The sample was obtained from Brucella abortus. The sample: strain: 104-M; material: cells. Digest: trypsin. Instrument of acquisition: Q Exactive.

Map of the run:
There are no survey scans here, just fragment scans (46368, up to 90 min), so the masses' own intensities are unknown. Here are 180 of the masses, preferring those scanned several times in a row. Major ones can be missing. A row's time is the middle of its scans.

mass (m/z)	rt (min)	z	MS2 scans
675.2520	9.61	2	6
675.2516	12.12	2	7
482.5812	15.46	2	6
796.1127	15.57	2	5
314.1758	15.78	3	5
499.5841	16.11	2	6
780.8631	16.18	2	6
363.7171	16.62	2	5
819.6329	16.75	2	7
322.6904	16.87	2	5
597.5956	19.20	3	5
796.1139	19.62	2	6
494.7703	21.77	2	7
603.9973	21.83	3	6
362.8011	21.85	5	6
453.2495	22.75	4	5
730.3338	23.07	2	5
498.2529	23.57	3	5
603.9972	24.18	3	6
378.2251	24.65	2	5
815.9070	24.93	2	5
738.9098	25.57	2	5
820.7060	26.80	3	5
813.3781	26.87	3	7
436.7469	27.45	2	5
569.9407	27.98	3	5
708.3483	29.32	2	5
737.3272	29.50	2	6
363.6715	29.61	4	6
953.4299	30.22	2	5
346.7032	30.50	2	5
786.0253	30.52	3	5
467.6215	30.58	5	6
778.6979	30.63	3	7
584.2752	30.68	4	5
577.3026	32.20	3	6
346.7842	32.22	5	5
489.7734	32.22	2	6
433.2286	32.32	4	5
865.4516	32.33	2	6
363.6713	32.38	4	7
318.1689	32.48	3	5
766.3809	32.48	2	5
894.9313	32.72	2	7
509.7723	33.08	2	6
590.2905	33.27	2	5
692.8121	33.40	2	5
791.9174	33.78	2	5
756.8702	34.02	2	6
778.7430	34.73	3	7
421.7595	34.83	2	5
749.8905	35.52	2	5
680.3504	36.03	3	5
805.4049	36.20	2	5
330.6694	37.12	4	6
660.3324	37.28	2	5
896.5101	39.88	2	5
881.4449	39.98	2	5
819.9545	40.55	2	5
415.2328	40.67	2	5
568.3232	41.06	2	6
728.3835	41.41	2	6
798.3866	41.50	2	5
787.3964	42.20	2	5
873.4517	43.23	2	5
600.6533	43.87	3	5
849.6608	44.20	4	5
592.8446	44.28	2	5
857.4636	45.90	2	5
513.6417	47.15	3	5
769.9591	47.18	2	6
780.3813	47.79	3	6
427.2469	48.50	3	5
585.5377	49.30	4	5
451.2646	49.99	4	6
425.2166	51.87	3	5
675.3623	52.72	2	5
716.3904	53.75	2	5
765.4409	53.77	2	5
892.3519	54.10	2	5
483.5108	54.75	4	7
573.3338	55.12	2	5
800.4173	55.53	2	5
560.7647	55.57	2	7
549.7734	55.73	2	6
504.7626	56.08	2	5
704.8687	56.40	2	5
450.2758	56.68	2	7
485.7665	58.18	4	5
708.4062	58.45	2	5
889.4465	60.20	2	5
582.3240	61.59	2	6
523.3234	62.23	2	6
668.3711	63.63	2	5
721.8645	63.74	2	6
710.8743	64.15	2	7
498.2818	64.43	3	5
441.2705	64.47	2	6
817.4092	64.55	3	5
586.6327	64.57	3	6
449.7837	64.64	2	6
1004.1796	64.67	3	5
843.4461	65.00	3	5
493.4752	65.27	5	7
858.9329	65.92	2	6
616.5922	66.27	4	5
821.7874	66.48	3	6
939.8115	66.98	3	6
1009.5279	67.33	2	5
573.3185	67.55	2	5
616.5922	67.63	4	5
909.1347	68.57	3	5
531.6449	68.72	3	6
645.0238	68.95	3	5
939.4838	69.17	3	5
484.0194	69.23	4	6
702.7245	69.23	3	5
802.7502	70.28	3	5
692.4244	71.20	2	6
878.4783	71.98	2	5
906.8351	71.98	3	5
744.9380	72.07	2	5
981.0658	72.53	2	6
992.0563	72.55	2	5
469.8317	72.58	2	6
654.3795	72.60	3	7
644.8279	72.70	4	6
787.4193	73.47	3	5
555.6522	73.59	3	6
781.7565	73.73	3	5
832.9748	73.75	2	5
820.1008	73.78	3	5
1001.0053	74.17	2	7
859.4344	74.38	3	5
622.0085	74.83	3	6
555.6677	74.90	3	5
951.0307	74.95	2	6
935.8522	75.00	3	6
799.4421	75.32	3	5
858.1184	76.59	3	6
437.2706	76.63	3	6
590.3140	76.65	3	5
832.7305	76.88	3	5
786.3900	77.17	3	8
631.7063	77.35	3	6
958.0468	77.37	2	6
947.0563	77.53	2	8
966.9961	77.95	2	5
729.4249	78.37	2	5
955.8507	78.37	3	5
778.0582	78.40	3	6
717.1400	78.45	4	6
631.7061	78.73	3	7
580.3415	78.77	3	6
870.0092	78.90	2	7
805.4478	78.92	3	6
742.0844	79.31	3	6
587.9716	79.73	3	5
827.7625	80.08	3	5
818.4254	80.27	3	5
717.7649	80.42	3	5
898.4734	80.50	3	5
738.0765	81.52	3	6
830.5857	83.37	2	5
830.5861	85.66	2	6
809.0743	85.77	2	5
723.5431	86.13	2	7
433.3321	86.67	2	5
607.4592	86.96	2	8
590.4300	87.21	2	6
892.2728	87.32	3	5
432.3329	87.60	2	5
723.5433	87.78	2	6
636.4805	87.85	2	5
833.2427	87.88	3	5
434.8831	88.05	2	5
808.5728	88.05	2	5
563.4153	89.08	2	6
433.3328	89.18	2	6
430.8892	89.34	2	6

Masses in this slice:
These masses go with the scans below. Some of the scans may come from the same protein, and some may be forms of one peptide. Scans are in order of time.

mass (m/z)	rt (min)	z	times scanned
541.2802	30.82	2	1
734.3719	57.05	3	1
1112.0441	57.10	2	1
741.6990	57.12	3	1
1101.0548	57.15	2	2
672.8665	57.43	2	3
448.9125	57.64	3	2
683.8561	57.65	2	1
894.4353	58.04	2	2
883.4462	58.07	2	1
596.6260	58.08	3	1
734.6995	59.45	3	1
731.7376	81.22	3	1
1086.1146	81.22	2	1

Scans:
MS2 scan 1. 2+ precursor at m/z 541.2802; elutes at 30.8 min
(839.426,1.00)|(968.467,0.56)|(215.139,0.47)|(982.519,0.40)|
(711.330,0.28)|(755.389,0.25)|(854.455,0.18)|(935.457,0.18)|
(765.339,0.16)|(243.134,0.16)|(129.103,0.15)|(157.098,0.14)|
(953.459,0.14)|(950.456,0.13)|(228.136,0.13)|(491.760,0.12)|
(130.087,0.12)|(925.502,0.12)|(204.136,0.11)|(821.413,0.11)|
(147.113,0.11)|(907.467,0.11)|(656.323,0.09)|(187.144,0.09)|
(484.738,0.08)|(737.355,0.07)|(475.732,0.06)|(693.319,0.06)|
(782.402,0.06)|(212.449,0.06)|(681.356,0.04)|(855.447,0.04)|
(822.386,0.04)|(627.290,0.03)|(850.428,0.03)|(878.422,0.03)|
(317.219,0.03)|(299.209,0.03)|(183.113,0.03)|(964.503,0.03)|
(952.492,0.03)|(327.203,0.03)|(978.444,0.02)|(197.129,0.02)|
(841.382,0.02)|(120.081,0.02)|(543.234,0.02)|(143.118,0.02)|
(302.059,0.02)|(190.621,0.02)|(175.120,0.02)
Interpreted peaks:
m/z 839.426: y8
m/z 968.467: y9
m/z 215.139: a2
m/z 765.339: b7
m/z 243.134: b2
m/z 129.103: y1-18
m/z 950.456: y9-18
m/z 130.087: y1-17
m/z 204.136: y2
m/z 821.413: y8-18
m/z 147.113: y1
m/z 484.738: y9^2+
m/z 475.732: y9-18^2+
m/z 782.402: y7
m/z 681.356: y6
m/z 850.428: a8
m/z 878.422: b8
m/z 317.219: y3
m/z 299.209: y3-18
Best hit: LEGTNVELGK with a sodium ion in place of a proton (+21.982 Da) (unlocalised) - probable, 90%

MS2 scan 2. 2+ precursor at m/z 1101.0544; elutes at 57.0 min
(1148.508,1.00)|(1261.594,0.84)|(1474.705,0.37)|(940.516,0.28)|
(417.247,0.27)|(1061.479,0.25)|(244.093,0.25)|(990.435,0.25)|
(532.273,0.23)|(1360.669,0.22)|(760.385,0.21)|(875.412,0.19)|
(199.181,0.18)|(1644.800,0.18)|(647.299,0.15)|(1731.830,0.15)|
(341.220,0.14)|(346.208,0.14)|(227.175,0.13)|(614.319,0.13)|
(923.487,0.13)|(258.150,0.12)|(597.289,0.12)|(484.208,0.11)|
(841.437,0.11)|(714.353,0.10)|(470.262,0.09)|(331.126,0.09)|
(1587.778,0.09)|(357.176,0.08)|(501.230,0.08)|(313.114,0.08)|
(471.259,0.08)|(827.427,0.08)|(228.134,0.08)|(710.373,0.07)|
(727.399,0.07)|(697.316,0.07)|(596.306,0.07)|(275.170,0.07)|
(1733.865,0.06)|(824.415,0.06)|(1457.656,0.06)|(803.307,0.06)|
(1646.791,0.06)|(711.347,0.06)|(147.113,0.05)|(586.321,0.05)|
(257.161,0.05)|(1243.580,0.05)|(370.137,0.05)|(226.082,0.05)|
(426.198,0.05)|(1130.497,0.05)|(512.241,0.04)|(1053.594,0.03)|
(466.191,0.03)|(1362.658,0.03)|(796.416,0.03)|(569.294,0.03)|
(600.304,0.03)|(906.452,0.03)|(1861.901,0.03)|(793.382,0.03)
Interpreted peaks:
m/z 1148.508: y11
m/z 1261.594: y12
m/z 1474.705: y14
m/z 940.516: b9
m/z 417.247: y4
m/z 1061.479: y10
m/z 244.093: int NE
m/z 990.435: y9
m/z 532.273: y5
m/z 1360.669: y13
m/z 760.385: y7
m/z 875.412: y8
m/z 199.181: a2
m/z 1644.800: y16
m/z 647.299: y6
m/z 1731.830: y17
m/z 341.220: b3
m/z 346.208: y3
m/z 227.175: b2
m/z 614.319: b6
m/z 923.487: b9-17
m/z 258.150: y2-17
m/z 597.289: b6-17
m/z 841.437: b8
m/z 470.262: b4
m/z 331.126: int NES
m/z 1587.778: y15
m/z 357.176: int INE
m/z 313.114: int NES-18
m/z 228.134: int IN
m/z 710.373: b7-17
m/z 727.399: b7
m/z 596.306: b6-18
m/z 275.170: y2
m/z 824.415: b8-17
m/z 1457.656: y14-17
m/z 147.113: y1
m/z 586.321: a6
m/z 257.161: y2-18
m/z 1243.580: y12-18
m/z 226.082: int NE-18
m/z 1130.497: y11-18
m/z 1053.594: b10
Best hit: IINESGLNVISADDLDDAAQK - secure, 99%

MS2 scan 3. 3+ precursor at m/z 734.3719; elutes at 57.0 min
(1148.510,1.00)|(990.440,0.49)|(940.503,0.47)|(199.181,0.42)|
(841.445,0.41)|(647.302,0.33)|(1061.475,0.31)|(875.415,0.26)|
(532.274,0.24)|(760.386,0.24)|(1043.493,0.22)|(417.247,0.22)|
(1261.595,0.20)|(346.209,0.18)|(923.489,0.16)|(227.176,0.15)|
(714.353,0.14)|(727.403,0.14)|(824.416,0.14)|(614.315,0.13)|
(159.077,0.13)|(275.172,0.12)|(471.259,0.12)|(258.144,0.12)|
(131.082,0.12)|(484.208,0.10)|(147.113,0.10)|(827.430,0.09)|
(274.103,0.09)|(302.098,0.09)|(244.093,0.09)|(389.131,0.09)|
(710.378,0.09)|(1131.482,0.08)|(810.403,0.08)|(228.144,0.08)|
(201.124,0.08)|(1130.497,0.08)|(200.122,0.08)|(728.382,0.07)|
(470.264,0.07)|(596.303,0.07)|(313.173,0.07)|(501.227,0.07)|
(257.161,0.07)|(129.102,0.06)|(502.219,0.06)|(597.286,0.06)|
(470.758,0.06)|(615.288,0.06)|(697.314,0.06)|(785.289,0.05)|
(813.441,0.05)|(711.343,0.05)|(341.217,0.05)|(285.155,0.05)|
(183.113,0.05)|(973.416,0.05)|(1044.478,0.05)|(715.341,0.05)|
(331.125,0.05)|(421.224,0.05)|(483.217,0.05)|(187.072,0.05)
The same neutral mass as scan 2, in a different charge state and at about the same time. The peaks in common include that scan's y5, y6, y7, y8, y9, y10, y11 and y12.
Interpreted peaks:
m/z 1148.510: y11
m/z 990.440: y9
m/z 940.503: b9
m/z 199.181: a2
m/z 841.445: b8
m/z 647.302: y6
m/z 1061.475: y10
m/z 875.415: y8
m/z 532.274: y5
m/z 760.386: y7
m/z 417.247: y4
m/z 1261.595: y12
m/z 346.209: y3
m/z 923.489: b9-17
m/z 227.176: b2
m/z 727.403: b7
m/z 824.416: b8-17
m/z 614.315: b6
m/z 159.077: int SA
m/z 275.172: y2
m/z 258.144: y2-17
m/z 131.082: int SA-28
m/z 147.113: y1
m/z 274.103: int ESG
m/z 302.098: int ADD
m/z 244.093: int NE
m/z 389.131: int SADD
m/z 710.378: b7-17
m/z 1131.482: y11-17
m/z 201.124: int IS
m/z 1130.497: y11-18
m/z 470.264: b4
m/z 596.303: b6-18
m/z 257.161: y2-18
m/z 129.102: y1-18
m/z 597.286: b6-17
m/z 341.217: b3
m/z 285.155: int GLN
m/z 183.113: int IS-18
m/z 973.416: y9-17
m/z 331.125: int NES
m/z 187.072: int AD
Best hit: IINESGLNVISADDLDDAAQK - secure, 99%

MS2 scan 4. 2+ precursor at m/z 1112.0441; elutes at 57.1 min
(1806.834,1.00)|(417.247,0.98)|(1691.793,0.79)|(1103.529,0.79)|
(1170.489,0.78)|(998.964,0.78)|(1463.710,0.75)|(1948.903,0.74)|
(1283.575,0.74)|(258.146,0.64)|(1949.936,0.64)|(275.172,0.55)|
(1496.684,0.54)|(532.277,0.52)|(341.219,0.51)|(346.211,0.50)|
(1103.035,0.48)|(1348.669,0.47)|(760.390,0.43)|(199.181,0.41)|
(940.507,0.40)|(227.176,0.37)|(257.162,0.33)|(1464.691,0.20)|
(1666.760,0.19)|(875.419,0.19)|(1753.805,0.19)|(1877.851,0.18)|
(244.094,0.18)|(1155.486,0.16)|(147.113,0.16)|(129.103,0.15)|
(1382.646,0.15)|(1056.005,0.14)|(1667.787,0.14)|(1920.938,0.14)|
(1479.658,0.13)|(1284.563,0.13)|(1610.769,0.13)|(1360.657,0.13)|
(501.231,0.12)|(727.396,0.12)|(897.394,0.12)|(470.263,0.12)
Against scan 2, the neutral mass is about 21.98 Da heavier. The peaks in common include scan 2's b9, y1, y2, y3, y4, y5, y7 and y8. Shifted by that mass: scan 2's y11 to 1170.489, y12 to 1283.575, y13 to 1382.646, y14 to 1496.684, y16 to 1666.760.
Interpreted peaks:
m/z 1806.834: b17
m/z 417.247: y4
m/z 1691.793: b16
m/z 1103.529: precursor-17^2+
m/z 1170.489: y11
m/z 998.964: y19^2+
m/z 1463.710: b14
m/z 1948.903: b19
m/z 1283.575: y12
m/z 258.146: y2-17
m/z 275.172: y2
m/z 1496.684: y14
m/z 532.277: y5
m/z 341.219: b3
m/z 346.211: y3
m/z 1103.035: precursor-18^2+
m/z 1348.669: b13
m/z 760.390: y7
m/z 199.181: a2
m/z 940.507: b9
m/z 227.176: b2
m/z 257.162: y2-18
m/z 1666.760: y16
m/z 875.419: y8
m/z 1753.805: y17
m/z 1877.851: b18
m/z 244.094: int NE
m/z 147.113: y1
m/z 129.103: y1-18
m/z 1382.646: y13
m/z 1479.658: y14-17
m/z 727.396: b7
m/z 470.263: b4
Best hit: IINESGLNVISADDLDDAAQK plus a sodium ion in place of a proton (+21.982 Da), site not determined - probable, 90%

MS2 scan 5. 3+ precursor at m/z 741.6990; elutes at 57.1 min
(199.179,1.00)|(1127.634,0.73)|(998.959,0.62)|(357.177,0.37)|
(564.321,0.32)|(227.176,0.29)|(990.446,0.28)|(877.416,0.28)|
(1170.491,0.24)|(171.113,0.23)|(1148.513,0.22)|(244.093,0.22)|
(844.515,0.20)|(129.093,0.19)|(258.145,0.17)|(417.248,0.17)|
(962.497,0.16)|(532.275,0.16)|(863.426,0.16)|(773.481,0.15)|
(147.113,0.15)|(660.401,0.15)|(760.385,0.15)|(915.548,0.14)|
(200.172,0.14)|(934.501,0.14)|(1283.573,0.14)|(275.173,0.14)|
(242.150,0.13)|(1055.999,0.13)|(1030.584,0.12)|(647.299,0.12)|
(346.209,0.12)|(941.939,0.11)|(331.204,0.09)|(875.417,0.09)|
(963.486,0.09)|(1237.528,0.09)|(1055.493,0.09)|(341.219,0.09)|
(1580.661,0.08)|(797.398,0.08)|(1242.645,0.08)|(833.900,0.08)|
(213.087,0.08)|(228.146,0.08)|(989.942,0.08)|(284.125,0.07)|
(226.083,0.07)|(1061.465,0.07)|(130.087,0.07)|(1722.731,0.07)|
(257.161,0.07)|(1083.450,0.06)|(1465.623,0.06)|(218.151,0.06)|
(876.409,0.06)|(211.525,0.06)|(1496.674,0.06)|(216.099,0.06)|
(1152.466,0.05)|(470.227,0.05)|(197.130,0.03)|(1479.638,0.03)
The same neutral mass as scan 4, in a different charge state and at about the same time. Shared peaks include that scan's y4, y5, y7, y8, y11, y12, y14 and y19^2+.
Interpreted peaks:
m/z 199.179: a2
m/z 998.959: y19^2+
m/z 357.177: int INE
m/z 227.176: b2
m/z 990.446: y19-17^2+
m/z 877.416: y17^2+
m/z 1170.491: y11
m/z 171.113: int GL
m/z 244.093: int NE
m/z 258.145: y2-17
m/z 417.248: y4
m/z 532.275: y5
m/z 147.113: y1
m/z 760.385: y7
m/z 1283.573: y12
m/z 275.173: y2
m/z 1055.999: y20^2+ 13C
m/z 647.299: y6
m/z 346.209: y3
m/z 941.939: y18^2+
m/z 875.417: y8
m/z 1055.493: y20^2+
m/z 341.219: b3
m/z 833.900: y16^2+
m/z 226.083: int NE-18
m/z 130.087: y1-17
m/z 257.161: y2-18
m/z 1083.450: y10
m/z 1496.674: y14
m/z 216.099: int NE-28
Best hit: IINESGLNVISADDLDDAAQK with a sodium ion in place of a proton (+21.982 Da) (unlocalised) - probable, 90%

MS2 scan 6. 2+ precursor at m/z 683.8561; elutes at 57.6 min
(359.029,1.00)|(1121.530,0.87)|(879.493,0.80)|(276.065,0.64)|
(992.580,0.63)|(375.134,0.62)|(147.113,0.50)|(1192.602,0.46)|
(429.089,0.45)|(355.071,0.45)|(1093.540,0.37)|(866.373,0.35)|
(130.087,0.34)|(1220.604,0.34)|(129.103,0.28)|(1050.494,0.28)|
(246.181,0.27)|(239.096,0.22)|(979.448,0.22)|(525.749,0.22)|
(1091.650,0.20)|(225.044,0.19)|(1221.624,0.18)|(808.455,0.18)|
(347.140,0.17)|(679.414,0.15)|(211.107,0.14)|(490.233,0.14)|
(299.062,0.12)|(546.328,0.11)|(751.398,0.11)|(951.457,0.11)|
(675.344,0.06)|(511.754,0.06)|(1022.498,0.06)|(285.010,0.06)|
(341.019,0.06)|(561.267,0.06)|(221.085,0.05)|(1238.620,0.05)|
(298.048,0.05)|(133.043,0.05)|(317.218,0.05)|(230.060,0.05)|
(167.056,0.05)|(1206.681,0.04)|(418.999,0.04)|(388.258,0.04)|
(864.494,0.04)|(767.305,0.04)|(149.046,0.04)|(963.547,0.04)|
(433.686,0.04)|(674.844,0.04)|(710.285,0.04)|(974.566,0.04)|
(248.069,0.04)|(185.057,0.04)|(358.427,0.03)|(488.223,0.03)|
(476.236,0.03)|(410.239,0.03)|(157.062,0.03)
Interpreted peaks:
m/z 1121.530: b11
m/z 879.493: y9
m/z 276.065: b2
m/z 992.580: y10
m/z 375.134: b3
m/z 147.113: y1
m/z 1192.602: a12
m/z 1093.540: a11
m/z 866.373: b8
m/z 130.087: y1-17
m/z 1220.604: b12
m/z 129.103: y1-18
m/z 1050.494: b10
m/z 246.181: y2
m/z 979.448: b9
m/z 1091.650: y11
m/z 808.455: y8
m/z 347.140: a3
m/z 546.328: y11^2+
m/z 951.457: a9
m/z 675.344: precursor-17^2+
m/z 1022.498: a10
m/z 133.043: a1
m/z 317.218: y3
m/z 1206.681: y12
m/z 388.258: y4
m/z 767.305: b7
m/z 674.844: precursor-18^2+
m/z 710.285: b6
m/z 974.566: y10-18
m/z 248.069: a2
m/z 488.223: b4
Best hit: C(+57.02)DVIAEGVIAAVK with a sodium ion in place of a proton (+21.982 Da); the site is not settled - probable, 90%

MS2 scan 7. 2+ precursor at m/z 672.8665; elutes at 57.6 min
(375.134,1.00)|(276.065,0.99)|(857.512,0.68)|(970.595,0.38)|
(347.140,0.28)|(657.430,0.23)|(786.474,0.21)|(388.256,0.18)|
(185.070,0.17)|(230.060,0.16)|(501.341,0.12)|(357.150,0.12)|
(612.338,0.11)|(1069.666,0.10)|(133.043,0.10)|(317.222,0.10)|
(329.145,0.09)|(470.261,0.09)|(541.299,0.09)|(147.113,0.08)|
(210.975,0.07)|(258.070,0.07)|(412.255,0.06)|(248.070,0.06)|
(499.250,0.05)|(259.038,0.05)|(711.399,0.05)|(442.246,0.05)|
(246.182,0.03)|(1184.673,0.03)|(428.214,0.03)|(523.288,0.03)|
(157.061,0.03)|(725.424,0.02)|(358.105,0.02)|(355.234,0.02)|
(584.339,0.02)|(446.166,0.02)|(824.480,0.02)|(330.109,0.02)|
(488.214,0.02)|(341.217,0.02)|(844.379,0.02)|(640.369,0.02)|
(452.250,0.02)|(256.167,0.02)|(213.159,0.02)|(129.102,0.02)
Relative to scan 6, the neutral mass is about 21.98 Da lighter. The peaks in common include scan 6's b2, b3, b4, y1, y2, y3 and y4. Shifted by that mass: that scan's y8 to 786.474, y9 to 857.512, y10 to 970.595, y11 to 1069.666.
Interpreted peaks:
m/z 375.134: b3
m/z 276.065: b2
m/z 857.512: y9
m/z 970.595: y10
m/z 347.140: a3
m/z 657.430: y7
m/z 786.474: y8
m/z 388.256: y4
m/z 501.341: y5
m/z 1069.666: y11
m/z 133.043: a1
m/z 317.222: y3
m/z 147.113: y1
m/z 248.070: a2
m/z 246.182: y2
m/z 355.234: int VIAA
m/z 584.339: y12-17^2+
m/z 488.214: b4
m/z 341.217: int GVIA
m/z 256.167: int IAA
m/z 213.159: int VI
m/z 129.102: y1-18
Best hit: C(+57.02)DVIAEGVIAAVK - secure, 99%

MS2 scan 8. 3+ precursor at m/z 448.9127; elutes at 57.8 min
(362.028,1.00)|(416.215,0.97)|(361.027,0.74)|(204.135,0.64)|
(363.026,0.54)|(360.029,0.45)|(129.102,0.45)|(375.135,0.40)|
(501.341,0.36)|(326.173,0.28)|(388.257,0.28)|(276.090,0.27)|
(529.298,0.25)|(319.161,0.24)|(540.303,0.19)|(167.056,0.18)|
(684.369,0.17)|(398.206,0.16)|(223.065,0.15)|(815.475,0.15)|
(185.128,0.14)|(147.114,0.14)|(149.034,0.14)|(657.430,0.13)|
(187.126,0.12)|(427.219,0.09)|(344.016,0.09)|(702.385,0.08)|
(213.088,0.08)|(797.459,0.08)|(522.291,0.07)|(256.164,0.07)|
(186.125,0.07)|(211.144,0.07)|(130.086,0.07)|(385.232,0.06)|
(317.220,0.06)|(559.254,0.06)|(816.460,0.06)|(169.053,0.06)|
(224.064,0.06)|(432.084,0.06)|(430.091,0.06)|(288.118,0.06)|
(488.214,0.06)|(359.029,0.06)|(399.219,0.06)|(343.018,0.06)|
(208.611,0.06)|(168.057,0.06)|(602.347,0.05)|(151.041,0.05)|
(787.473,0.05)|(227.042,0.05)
Same neutral mass as scan 7, in a different charge state and at about the same time. Recurring here: scan 7's b3, b4, y1, y3, y4, y5 and y7.
Interpreted peaks:
m/z 129.102: y1-18
m/z 375.135: b3
m/z 501.341: y5
m/z 388.257: y4
m/z 147.114: y1
m/z 657.430: y7
m/z 130.086: y1-17
m/z 385.232: y8-17^2+
m/z 317.220: y3
m/z 559.254: b5
m/z 488.214: b4
Best hit: C(+57.02)DVIAEGVIAAVK - secure, 99%

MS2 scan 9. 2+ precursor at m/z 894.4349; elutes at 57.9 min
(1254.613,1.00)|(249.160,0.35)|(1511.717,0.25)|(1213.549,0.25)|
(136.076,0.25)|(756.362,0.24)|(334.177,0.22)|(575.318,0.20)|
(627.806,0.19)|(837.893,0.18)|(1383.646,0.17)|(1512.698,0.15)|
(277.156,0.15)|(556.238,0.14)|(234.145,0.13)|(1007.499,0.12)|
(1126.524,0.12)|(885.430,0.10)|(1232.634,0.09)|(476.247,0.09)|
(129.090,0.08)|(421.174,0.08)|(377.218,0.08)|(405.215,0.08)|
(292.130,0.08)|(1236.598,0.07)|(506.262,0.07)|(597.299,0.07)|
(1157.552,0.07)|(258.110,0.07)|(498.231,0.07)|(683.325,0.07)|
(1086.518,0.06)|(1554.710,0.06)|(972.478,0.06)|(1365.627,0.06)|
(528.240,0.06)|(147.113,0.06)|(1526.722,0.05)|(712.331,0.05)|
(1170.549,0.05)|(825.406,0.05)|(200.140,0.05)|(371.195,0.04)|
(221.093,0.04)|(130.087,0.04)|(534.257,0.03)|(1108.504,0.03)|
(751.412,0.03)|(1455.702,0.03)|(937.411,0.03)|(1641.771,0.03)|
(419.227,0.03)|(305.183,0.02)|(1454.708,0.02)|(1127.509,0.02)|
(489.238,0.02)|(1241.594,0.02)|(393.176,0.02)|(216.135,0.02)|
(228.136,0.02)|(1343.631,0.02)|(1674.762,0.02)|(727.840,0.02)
Interpreted peaks:
m/z 1254.613: y13
m/z 249.160: a2
m/z 1511.717: y16
m/z 1213.549: b11
m/z 136.076: Y immonium
m/z 756.362: y16^2+
m/z 334.177: b3
m/z 575.318: y7
m/z 627.806: y13^2+
m/z 837.893: y17^2+
m/z 1383.646: y14
m/z 277.156: b2
m/z 234.145: y2
m/z 885.430: precursor-18^2+
m/z 476.247: y6
m/z 421.174: int YGAE
m/z 377.218: a4
m/z 405.215: b4
m/z 292.130: int YGA
m/z 1236.598: y13-18
m/z 506.262: a5
m/z 1157.552: y12
m/z 258.110: int GAE
m/z 683.325: y14-18^2+
m/z 1086.518: y11
m/z 1554.710: b16
m/z 972.478: y10
m/z 1365.627: y14-18
m/z 147.113: y1
m/z 1526.722: a16
m/z 712.331: y8
m/z 825.406: y9
m/z 221.093: int YG
m/z 130.087: y1-17
m/z 534.257: b5
m/z 1455.702: y15 13C
m/z 1641.771: b17
m/z 419.227: y5
m/z 305.183: y3
m/z 1454.708: y15
m/z 216.135: y2-18
m/z 1674.762: y17
m/z 727.840: y15^2+
Best hit: LYGAEPANFLDVGGGASK + a sodium ion in place of a proton (+21.982 Da) (site open) - probable, 90%

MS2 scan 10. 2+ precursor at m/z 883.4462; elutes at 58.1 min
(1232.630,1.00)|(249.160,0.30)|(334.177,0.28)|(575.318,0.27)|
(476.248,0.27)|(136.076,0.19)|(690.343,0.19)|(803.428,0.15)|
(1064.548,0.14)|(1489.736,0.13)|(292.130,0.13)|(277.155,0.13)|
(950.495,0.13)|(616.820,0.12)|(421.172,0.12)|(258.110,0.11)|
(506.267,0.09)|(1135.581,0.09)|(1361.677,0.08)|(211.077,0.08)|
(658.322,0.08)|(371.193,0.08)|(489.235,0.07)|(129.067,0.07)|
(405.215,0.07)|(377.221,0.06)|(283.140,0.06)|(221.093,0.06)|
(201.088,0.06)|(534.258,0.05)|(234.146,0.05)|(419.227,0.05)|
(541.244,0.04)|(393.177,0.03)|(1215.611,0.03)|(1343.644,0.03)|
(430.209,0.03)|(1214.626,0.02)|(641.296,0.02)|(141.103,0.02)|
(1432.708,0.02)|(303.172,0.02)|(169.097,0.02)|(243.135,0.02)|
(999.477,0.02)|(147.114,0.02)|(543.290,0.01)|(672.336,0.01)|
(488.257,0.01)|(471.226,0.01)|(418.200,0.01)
Against scan 9, this peptide measures about 21.98 Da lighter. Shared peaks include that scan's b3, b4, b5, y1, y2, y5, y6 and y7. Shifted by that mass: that scan's y8 to 690.343, y9 to 803.428, y10 to 950.495, y11 to 1064.548, y12 to 1135.581.
Interpreted peaks:
m/z 1232.630: y13
m/z 249.160: a2
m/z 334.177: b3
m/z 575.318: y7
m/z 476.248: y6
m/z 136.076: Y immonium
m/z 690.343: y8
m/z 803.428: y9
m/z 1064.548: y11
m/z 1489.736: y16
m/z 292.130: int YGA
m/z 277.155: b2
m/z 950.495: y10
m/z 616.820: y13^2+
m/z 421.172: int YGAE
m/z 258.110: int GAE
m/z 506.267: a5
m/z 1135.581: y12
m/z 1361.677: y14
m/z 658.322: int PANFLD
m/z 129.067: int GA
m/z 405.215: b4
m/z 377.221: a4
m/z 283.140: int PAN
m/z 221.093: int YG
m/z 201.088: int AE
m/z 534.258: b5
m/z 234.146: y2
m/z 419.227: y5
m/z 1215.611: y13-17
m/z 430.209: int PANF
m/z 1214.626: y13-18
m/z 141.103: int PA-28
m/z 1432.708: y15
m/z 169.097: int PA
m/z 147.114: y1
m/z 672.336: y8-18
Best hit: LYGAEPANFLDVGGGASK - secure, 99%

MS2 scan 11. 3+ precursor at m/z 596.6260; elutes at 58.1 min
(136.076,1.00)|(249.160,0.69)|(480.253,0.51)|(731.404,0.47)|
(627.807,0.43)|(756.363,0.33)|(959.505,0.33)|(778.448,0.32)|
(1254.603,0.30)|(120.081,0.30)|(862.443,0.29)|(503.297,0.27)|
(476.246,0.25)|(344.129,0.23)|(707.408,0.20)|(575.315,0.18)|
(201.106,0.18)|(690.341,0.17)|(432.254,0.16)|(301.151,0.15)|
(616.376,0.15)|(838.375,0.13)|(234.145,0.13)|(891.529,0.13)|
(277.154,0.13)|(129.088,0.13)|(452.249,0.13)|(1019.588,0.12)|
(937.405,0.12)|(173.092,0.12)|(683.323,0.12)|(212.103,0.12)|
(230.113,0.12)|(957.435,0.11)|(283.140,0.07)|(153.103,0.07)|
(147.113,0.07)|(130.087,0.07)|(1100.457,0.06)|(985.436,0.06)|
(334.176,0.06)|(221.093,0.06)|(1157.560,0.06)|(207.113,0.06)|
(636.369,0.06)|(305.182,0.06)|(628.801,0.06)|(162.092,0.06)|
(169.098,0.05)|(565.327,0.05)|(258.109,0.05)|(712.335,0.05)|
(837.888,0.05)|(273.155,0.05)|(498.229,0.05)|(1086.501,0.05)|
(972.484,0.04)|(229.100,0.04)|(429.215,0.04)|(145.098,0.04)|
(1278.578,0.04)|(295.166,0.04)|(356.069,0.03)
The same neutral mass as scan 9, in a different charge state and at about the same time. Recurring here: that scan's y7, y8, y10, y12, y13, y13^2+, y16^2+ and y17^2+.
Interpreted peaks:
m/z 136.076: Y immonium
m/z 249.160: a2
m/z 627.807: y13^2+
m/z 756.363: y16^2+
m/z 1254.603: y13
m/z 120.081: F immonium
m/z 476.246: y6
m/z 575.315: y7
m/z 234.145: y2
m/z 277.154: b2
m/z 173.092: y4-17^2+
m/z 683.323: y14-18^2+
m/z 230.113: y6-17^2+
m/z 283.140: int PAN
m/z 147.113: y1
m/z 130.087: y1-17
m/z 334.176: b3
m/z 221.093: int YG
m/z 1157.560: y12
m/z 305.182: y3
m/z 169.098: int PA
m/z 258.109: int GAE
m/z 712.335: y8
m/z 837.888: y17^2+
m/z 972.484: y10
Best hit: LYGAEPANFLDVGGGASK with a sodium ion in place of a proton (+21.982 Da); the site is not settled - probable, 90%

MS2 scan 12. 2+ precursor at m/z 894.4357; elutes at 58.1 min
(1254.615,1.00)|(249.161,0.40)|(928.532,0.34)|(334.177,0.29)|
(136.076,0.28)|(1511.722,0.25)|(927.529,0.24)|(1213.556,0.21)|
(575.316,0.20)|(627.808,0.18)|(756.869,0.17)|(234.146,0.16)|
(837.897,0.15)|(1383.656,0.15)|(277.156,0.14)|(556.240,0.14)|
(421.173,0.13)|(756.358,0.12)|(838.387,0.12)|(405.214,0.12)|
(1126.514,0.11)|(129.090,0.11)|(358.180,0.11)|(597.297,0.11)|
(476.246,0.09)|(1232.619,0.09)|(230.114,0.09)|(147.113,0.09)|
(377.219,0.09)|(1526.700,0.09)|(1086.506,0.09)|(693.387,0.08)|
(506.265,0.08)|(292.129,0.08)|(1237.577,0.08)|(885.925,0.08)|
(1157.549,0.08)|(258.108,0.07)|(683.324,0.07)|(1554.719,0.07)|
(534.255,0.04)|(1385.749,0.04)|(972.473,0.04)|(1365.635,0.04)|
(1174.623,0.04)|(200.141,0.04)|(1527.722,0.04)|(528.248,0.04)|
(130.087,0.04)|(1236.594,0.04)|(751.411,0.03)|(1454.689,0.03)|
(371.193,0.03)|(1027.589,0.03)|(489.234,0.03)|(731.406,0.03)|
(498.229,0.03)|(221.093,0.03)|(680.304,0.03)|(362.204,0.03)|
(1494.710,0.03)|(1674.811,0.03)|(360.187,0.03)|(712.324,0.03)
Same neutral mass as scan 11, at another charge and at about the same time. Shared peaks include scan 11's y7, y8, y10, y12, y13, y13^2+, y16^2+ and y17^2+.
Interpreted peaks:
m/z 1254.615: y13
m/z 249.161: a2
m/z 334.177: b3
m/z 136.076: Y immonium
m/z 1511.722: y16
m/z 1213.556: b11
m/z 575.316: y7
m/z 627.808: y13^2+
m/z 234.146: y2
m/z 837.897: y17^2+
m/z 1383.656: y14
m/z 277.156: b2
m/z 421.173: int YGAE
m/z 756.358: y16^2+
m/z 405.214: b4
m/z 476.246: y6
m/z 147.113: y1
m/z 377.219: a4
m/z 1086.506: y11
m/z 506.265: a5
m/z 292.129: int YGA
m/z 1237.577: y13-17
m/z 885.925: precursor-17^2+
m/z 1157.549: y12
m/z 258.108: int GAE
m/z 683.324: y14-18^2+
m/z 1554.719: b16
m/z 534.255: b5
m/z 972.473: y10
m/z 1365.635: y14-18
m/z 130.087: y1-17
m/z 1236.594: y13-18
m/z 1454.689: y15
m/z 221.093: int YG
m/z 680.304: int PANFLD(+21.98)
m/z 362.204: y4
m/z 712.324: y8
Best hit: LYGAEPANFLDVGGGASK with a sodium ion in place of a proton (+21.982 Da) (unlocalised) - probable, 90%

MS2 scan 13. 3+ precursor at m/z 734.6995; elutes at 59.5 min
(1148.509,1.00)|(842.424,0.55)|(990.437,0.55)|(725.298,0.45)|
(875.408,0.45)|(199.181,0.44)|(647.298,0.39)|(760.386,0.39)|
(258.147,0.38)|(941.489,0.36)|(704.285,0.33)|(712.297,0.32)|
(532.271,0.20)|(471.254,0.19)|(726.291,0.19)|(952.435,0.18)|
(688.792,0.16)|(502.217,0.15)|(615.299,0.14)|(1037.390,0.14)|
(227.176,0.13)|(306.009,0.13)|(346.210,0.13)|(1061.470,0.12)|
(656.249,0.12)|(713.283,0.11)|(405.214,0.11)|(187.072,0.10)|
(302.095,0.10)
Against scan 2, the neutral mass is about 0.98 Da heavier. Recurring here: that scan's y3, y5, y6, y7, y8, y9, y10 and y11. Moved by the same mass: scan 2's b6 to 615.299, b8 to 842.424, b9 to 941.489.
Interpreted peaks:
m/z 1148.509: y11
m/z 842.424: b8
m/z 990.437: y9
m/z 875.408: y8
m/z 199.181: a2
m/z 647.298: y6
m/z 760.386: y7
m/z 258.147: y2-17
m/z 941.489: b9
m/z 532.271: y5
m/z 615.299: b6
m/z 227.176: b2
m/z 346.210: y3
m/z 1061.470: y10
m/z 187.072: int AD
Best hit: IIN(+0.98)ESGLNVISADDLDDAAQK - favoured, 80% or IINESGLN(+0.98)VISADDLDDAAQK - outside chance, 10%

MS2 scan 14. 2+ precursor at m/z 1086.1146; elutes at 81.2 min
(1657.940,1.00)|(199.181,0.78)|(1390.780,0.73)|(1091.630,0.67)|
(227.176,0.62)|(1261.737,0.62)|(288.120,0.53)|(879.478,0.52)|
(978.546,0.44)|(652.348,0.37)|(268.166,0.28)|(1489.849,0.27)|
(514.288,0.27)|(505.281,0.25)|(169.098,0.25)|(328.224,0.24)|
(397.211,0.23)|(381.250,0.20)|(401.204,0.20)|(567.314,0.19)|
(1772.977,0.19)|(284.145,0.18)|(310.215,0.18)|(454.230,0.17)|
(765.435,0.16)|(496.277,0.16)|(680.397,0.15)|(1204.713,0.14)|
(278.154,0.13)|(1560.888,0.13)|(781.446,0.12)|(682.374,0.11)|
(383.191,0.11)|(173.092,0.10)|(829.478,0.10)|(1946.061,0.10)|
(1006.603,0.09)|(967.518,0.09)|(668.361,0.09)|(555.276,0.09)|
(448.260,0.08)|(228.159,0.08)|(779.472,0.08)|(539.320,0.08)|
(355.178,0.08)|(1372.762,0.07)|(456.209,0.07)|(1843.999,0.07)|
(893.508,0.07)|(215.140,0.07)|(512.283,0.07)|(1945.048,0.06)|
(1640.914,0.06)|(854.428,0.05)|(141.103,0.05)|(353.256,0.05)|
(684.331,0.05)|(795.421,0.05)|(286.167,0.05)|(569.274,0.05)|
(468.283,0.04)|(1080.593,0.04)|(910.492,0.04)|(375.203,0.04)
Interpreted peaks:
m/z 1657.940: y16
m/z 199.181: a2
m/z 1390.780: y13
m/z 1091.630: y10
m/z 227.176: b2
m/z 1261.737: y12
m/z 288.120: int TAD
m/z 879.478: y8
m/z 978.546: y9
m/z 652.348: y6
m/z 268.166: int PAV
m/z 1489.849: y14
m/z 514.288: b5
m/z 505.281: y5
m/z 169.098: int PA
m/z 328.224: b3
m/z 397.211: int PAVE
m/z 381.250: b4-18
m/z 401.204: int ITAD
m/z 567.314: int PAVEGI
m/z 1772.977: y17
m/z 310.215: b3-18
m/z 454.230: int PAVEG
m/z 765.435: y7
m/z 496.277: b5-18
m/z 1204.713: y11
m/z 278.154: y2
m/z 1560.888: y15
m/z 781.446: b8
m/z 682.374: b7
m/z 383.191: int DPAV
m/z 173.092: int TA
m/z 829.478: y16^2+
m/z 1946.061: y19 13C
m/z 967.518: b10
m/z 448.260: y4
m/z 1372.762: y13-18
m/z 1843.999: y18
m/z 215.140: int IT
m/z 1945.048: y19
m/z 1640.914: y16-17
m/z 141.103: int PA-28
m/z 1080.593: b11
m/z 910.492: b9
m/z 375.203: int NIF
Best hit: IITADPAVEGILVNIFGGIMK - secure, 99%

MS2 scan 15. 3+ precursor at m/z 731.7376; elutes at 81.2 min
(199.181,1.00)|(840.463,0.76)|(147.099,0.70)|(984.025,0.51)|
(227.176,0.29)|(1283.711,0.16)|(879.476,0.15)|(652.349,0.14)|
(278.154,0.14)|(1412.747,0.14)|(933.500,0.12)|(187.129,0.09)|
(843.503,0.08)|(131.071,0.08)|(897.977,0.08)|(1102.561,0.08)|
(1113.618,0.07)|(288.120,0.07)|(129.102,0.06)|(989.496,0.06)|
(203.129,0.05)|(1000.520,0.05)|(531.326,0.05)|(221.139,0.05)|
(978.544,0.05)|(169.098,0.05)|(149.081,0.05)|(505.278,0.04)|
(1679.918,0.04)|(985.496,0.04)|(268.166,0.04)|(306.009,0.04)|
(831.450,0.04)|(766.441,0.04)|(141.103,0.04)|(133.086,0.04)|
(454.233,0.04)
Against scan 14, this peptide measures about 21.98 Da heavier. The peaks in common include scan 14's b2, y2, y5, y6, y8 and y9. Shifted by that mass, divided by the ion's charge: scan 14's b10 to 989.496, y16 to 1679.918, y16^2+ to 840.463.
Interpreted peaks:
m/z 199.181: a2
m/z 840.463: y16^2+
m/z 984.025: y19^2+
m/z 227.176: b2
m/z 879.476: y8
m/z 652.349: y6
m/z 278.154: y2
m/z 933.500: y18^2+
m/z 897.977: y17^2+
m/z 288.120: int TAD
m/z 129.102: y1-18
m/z 989.496: b10
m/z 978.544: y9
m/z 169.098: int PA
m/z 505.278: y5
m/z 1679.918: y16
m/z 268.166: int PAV
m/z 831.450: y16-18^2+
m/z 141.103: int PA-28
Best hit: IITADPAVEGILVNIFGGIMK with a sodium ion in place of a proton (+21.982 Da); the site is not settled - probable, 90%

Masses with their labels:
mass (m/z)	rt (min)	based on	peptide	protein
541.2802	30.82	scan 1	LEGTNVELGK plus a sodium ion in place of a proton (+21.982 Da), site not determined	sucC
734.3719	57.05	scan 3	IINESGLNVISADDLDDAAQK	sucC
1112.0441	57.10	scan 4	IINESGLNVISADDLDDAAQK with a sodium ion in place of a proton (+21.982 Da); the site is not settled	sucC
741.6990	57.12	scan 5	IINESGLNVISADDLDDAAQK, carrying a sodium ion in place of a proton (+21.982 Da) at an undetermined site	sucC
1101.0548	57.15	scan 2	IINESGLNVISADDLDDAAQK	sucC
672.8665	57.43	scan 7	C(+57.02)DVIAEGVIAAVK	sucC
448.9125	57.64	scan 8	C(+57.02)DVIAEGVIAAVK	sucC
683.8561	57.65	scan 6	C(+57.02)DVIAEGVIAAVK with a sodium ion in place of a proton (+21.982 Da) (unlocalised)	sucC
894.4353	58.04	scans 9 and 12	LYGAEPANFLDVGGGASK, carrying a sodium ion in place of a proton (+21.982 Da) at an undetermined site	sucC
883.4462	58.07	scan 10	LYGAEPANFLDVGGGASK	sucC
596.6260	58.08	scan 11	LYGAEPANFLDVGGGASK + a sodium ion in place of a proton (+21.982 Da) (site open)	sucC
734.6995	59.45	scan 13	IIN(+0.98)ESGLNVISADDLDDAAQK (site uncertain)	sucC
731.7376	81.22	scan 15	IITADPAVEGILVNIFGGIMK plus a sodium ion in place of a proton (+21.982 Da), site not determined	sucC
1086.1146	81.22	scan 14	IITADPAVEGILVNIFGGIMK	sucC

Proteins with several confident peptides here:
- Scans 1, 2, 3, 4, 5, 6, 7, 8, 9, 10, 11, 12, 13, 14 and 15: 5 peptides of Succinate--CoA ligase [ADP-forming] subunit beta (sucC, Q57AX2). These scans cover residues 288-305, 314-347, 359-368 and 370-390 of its 398 residues.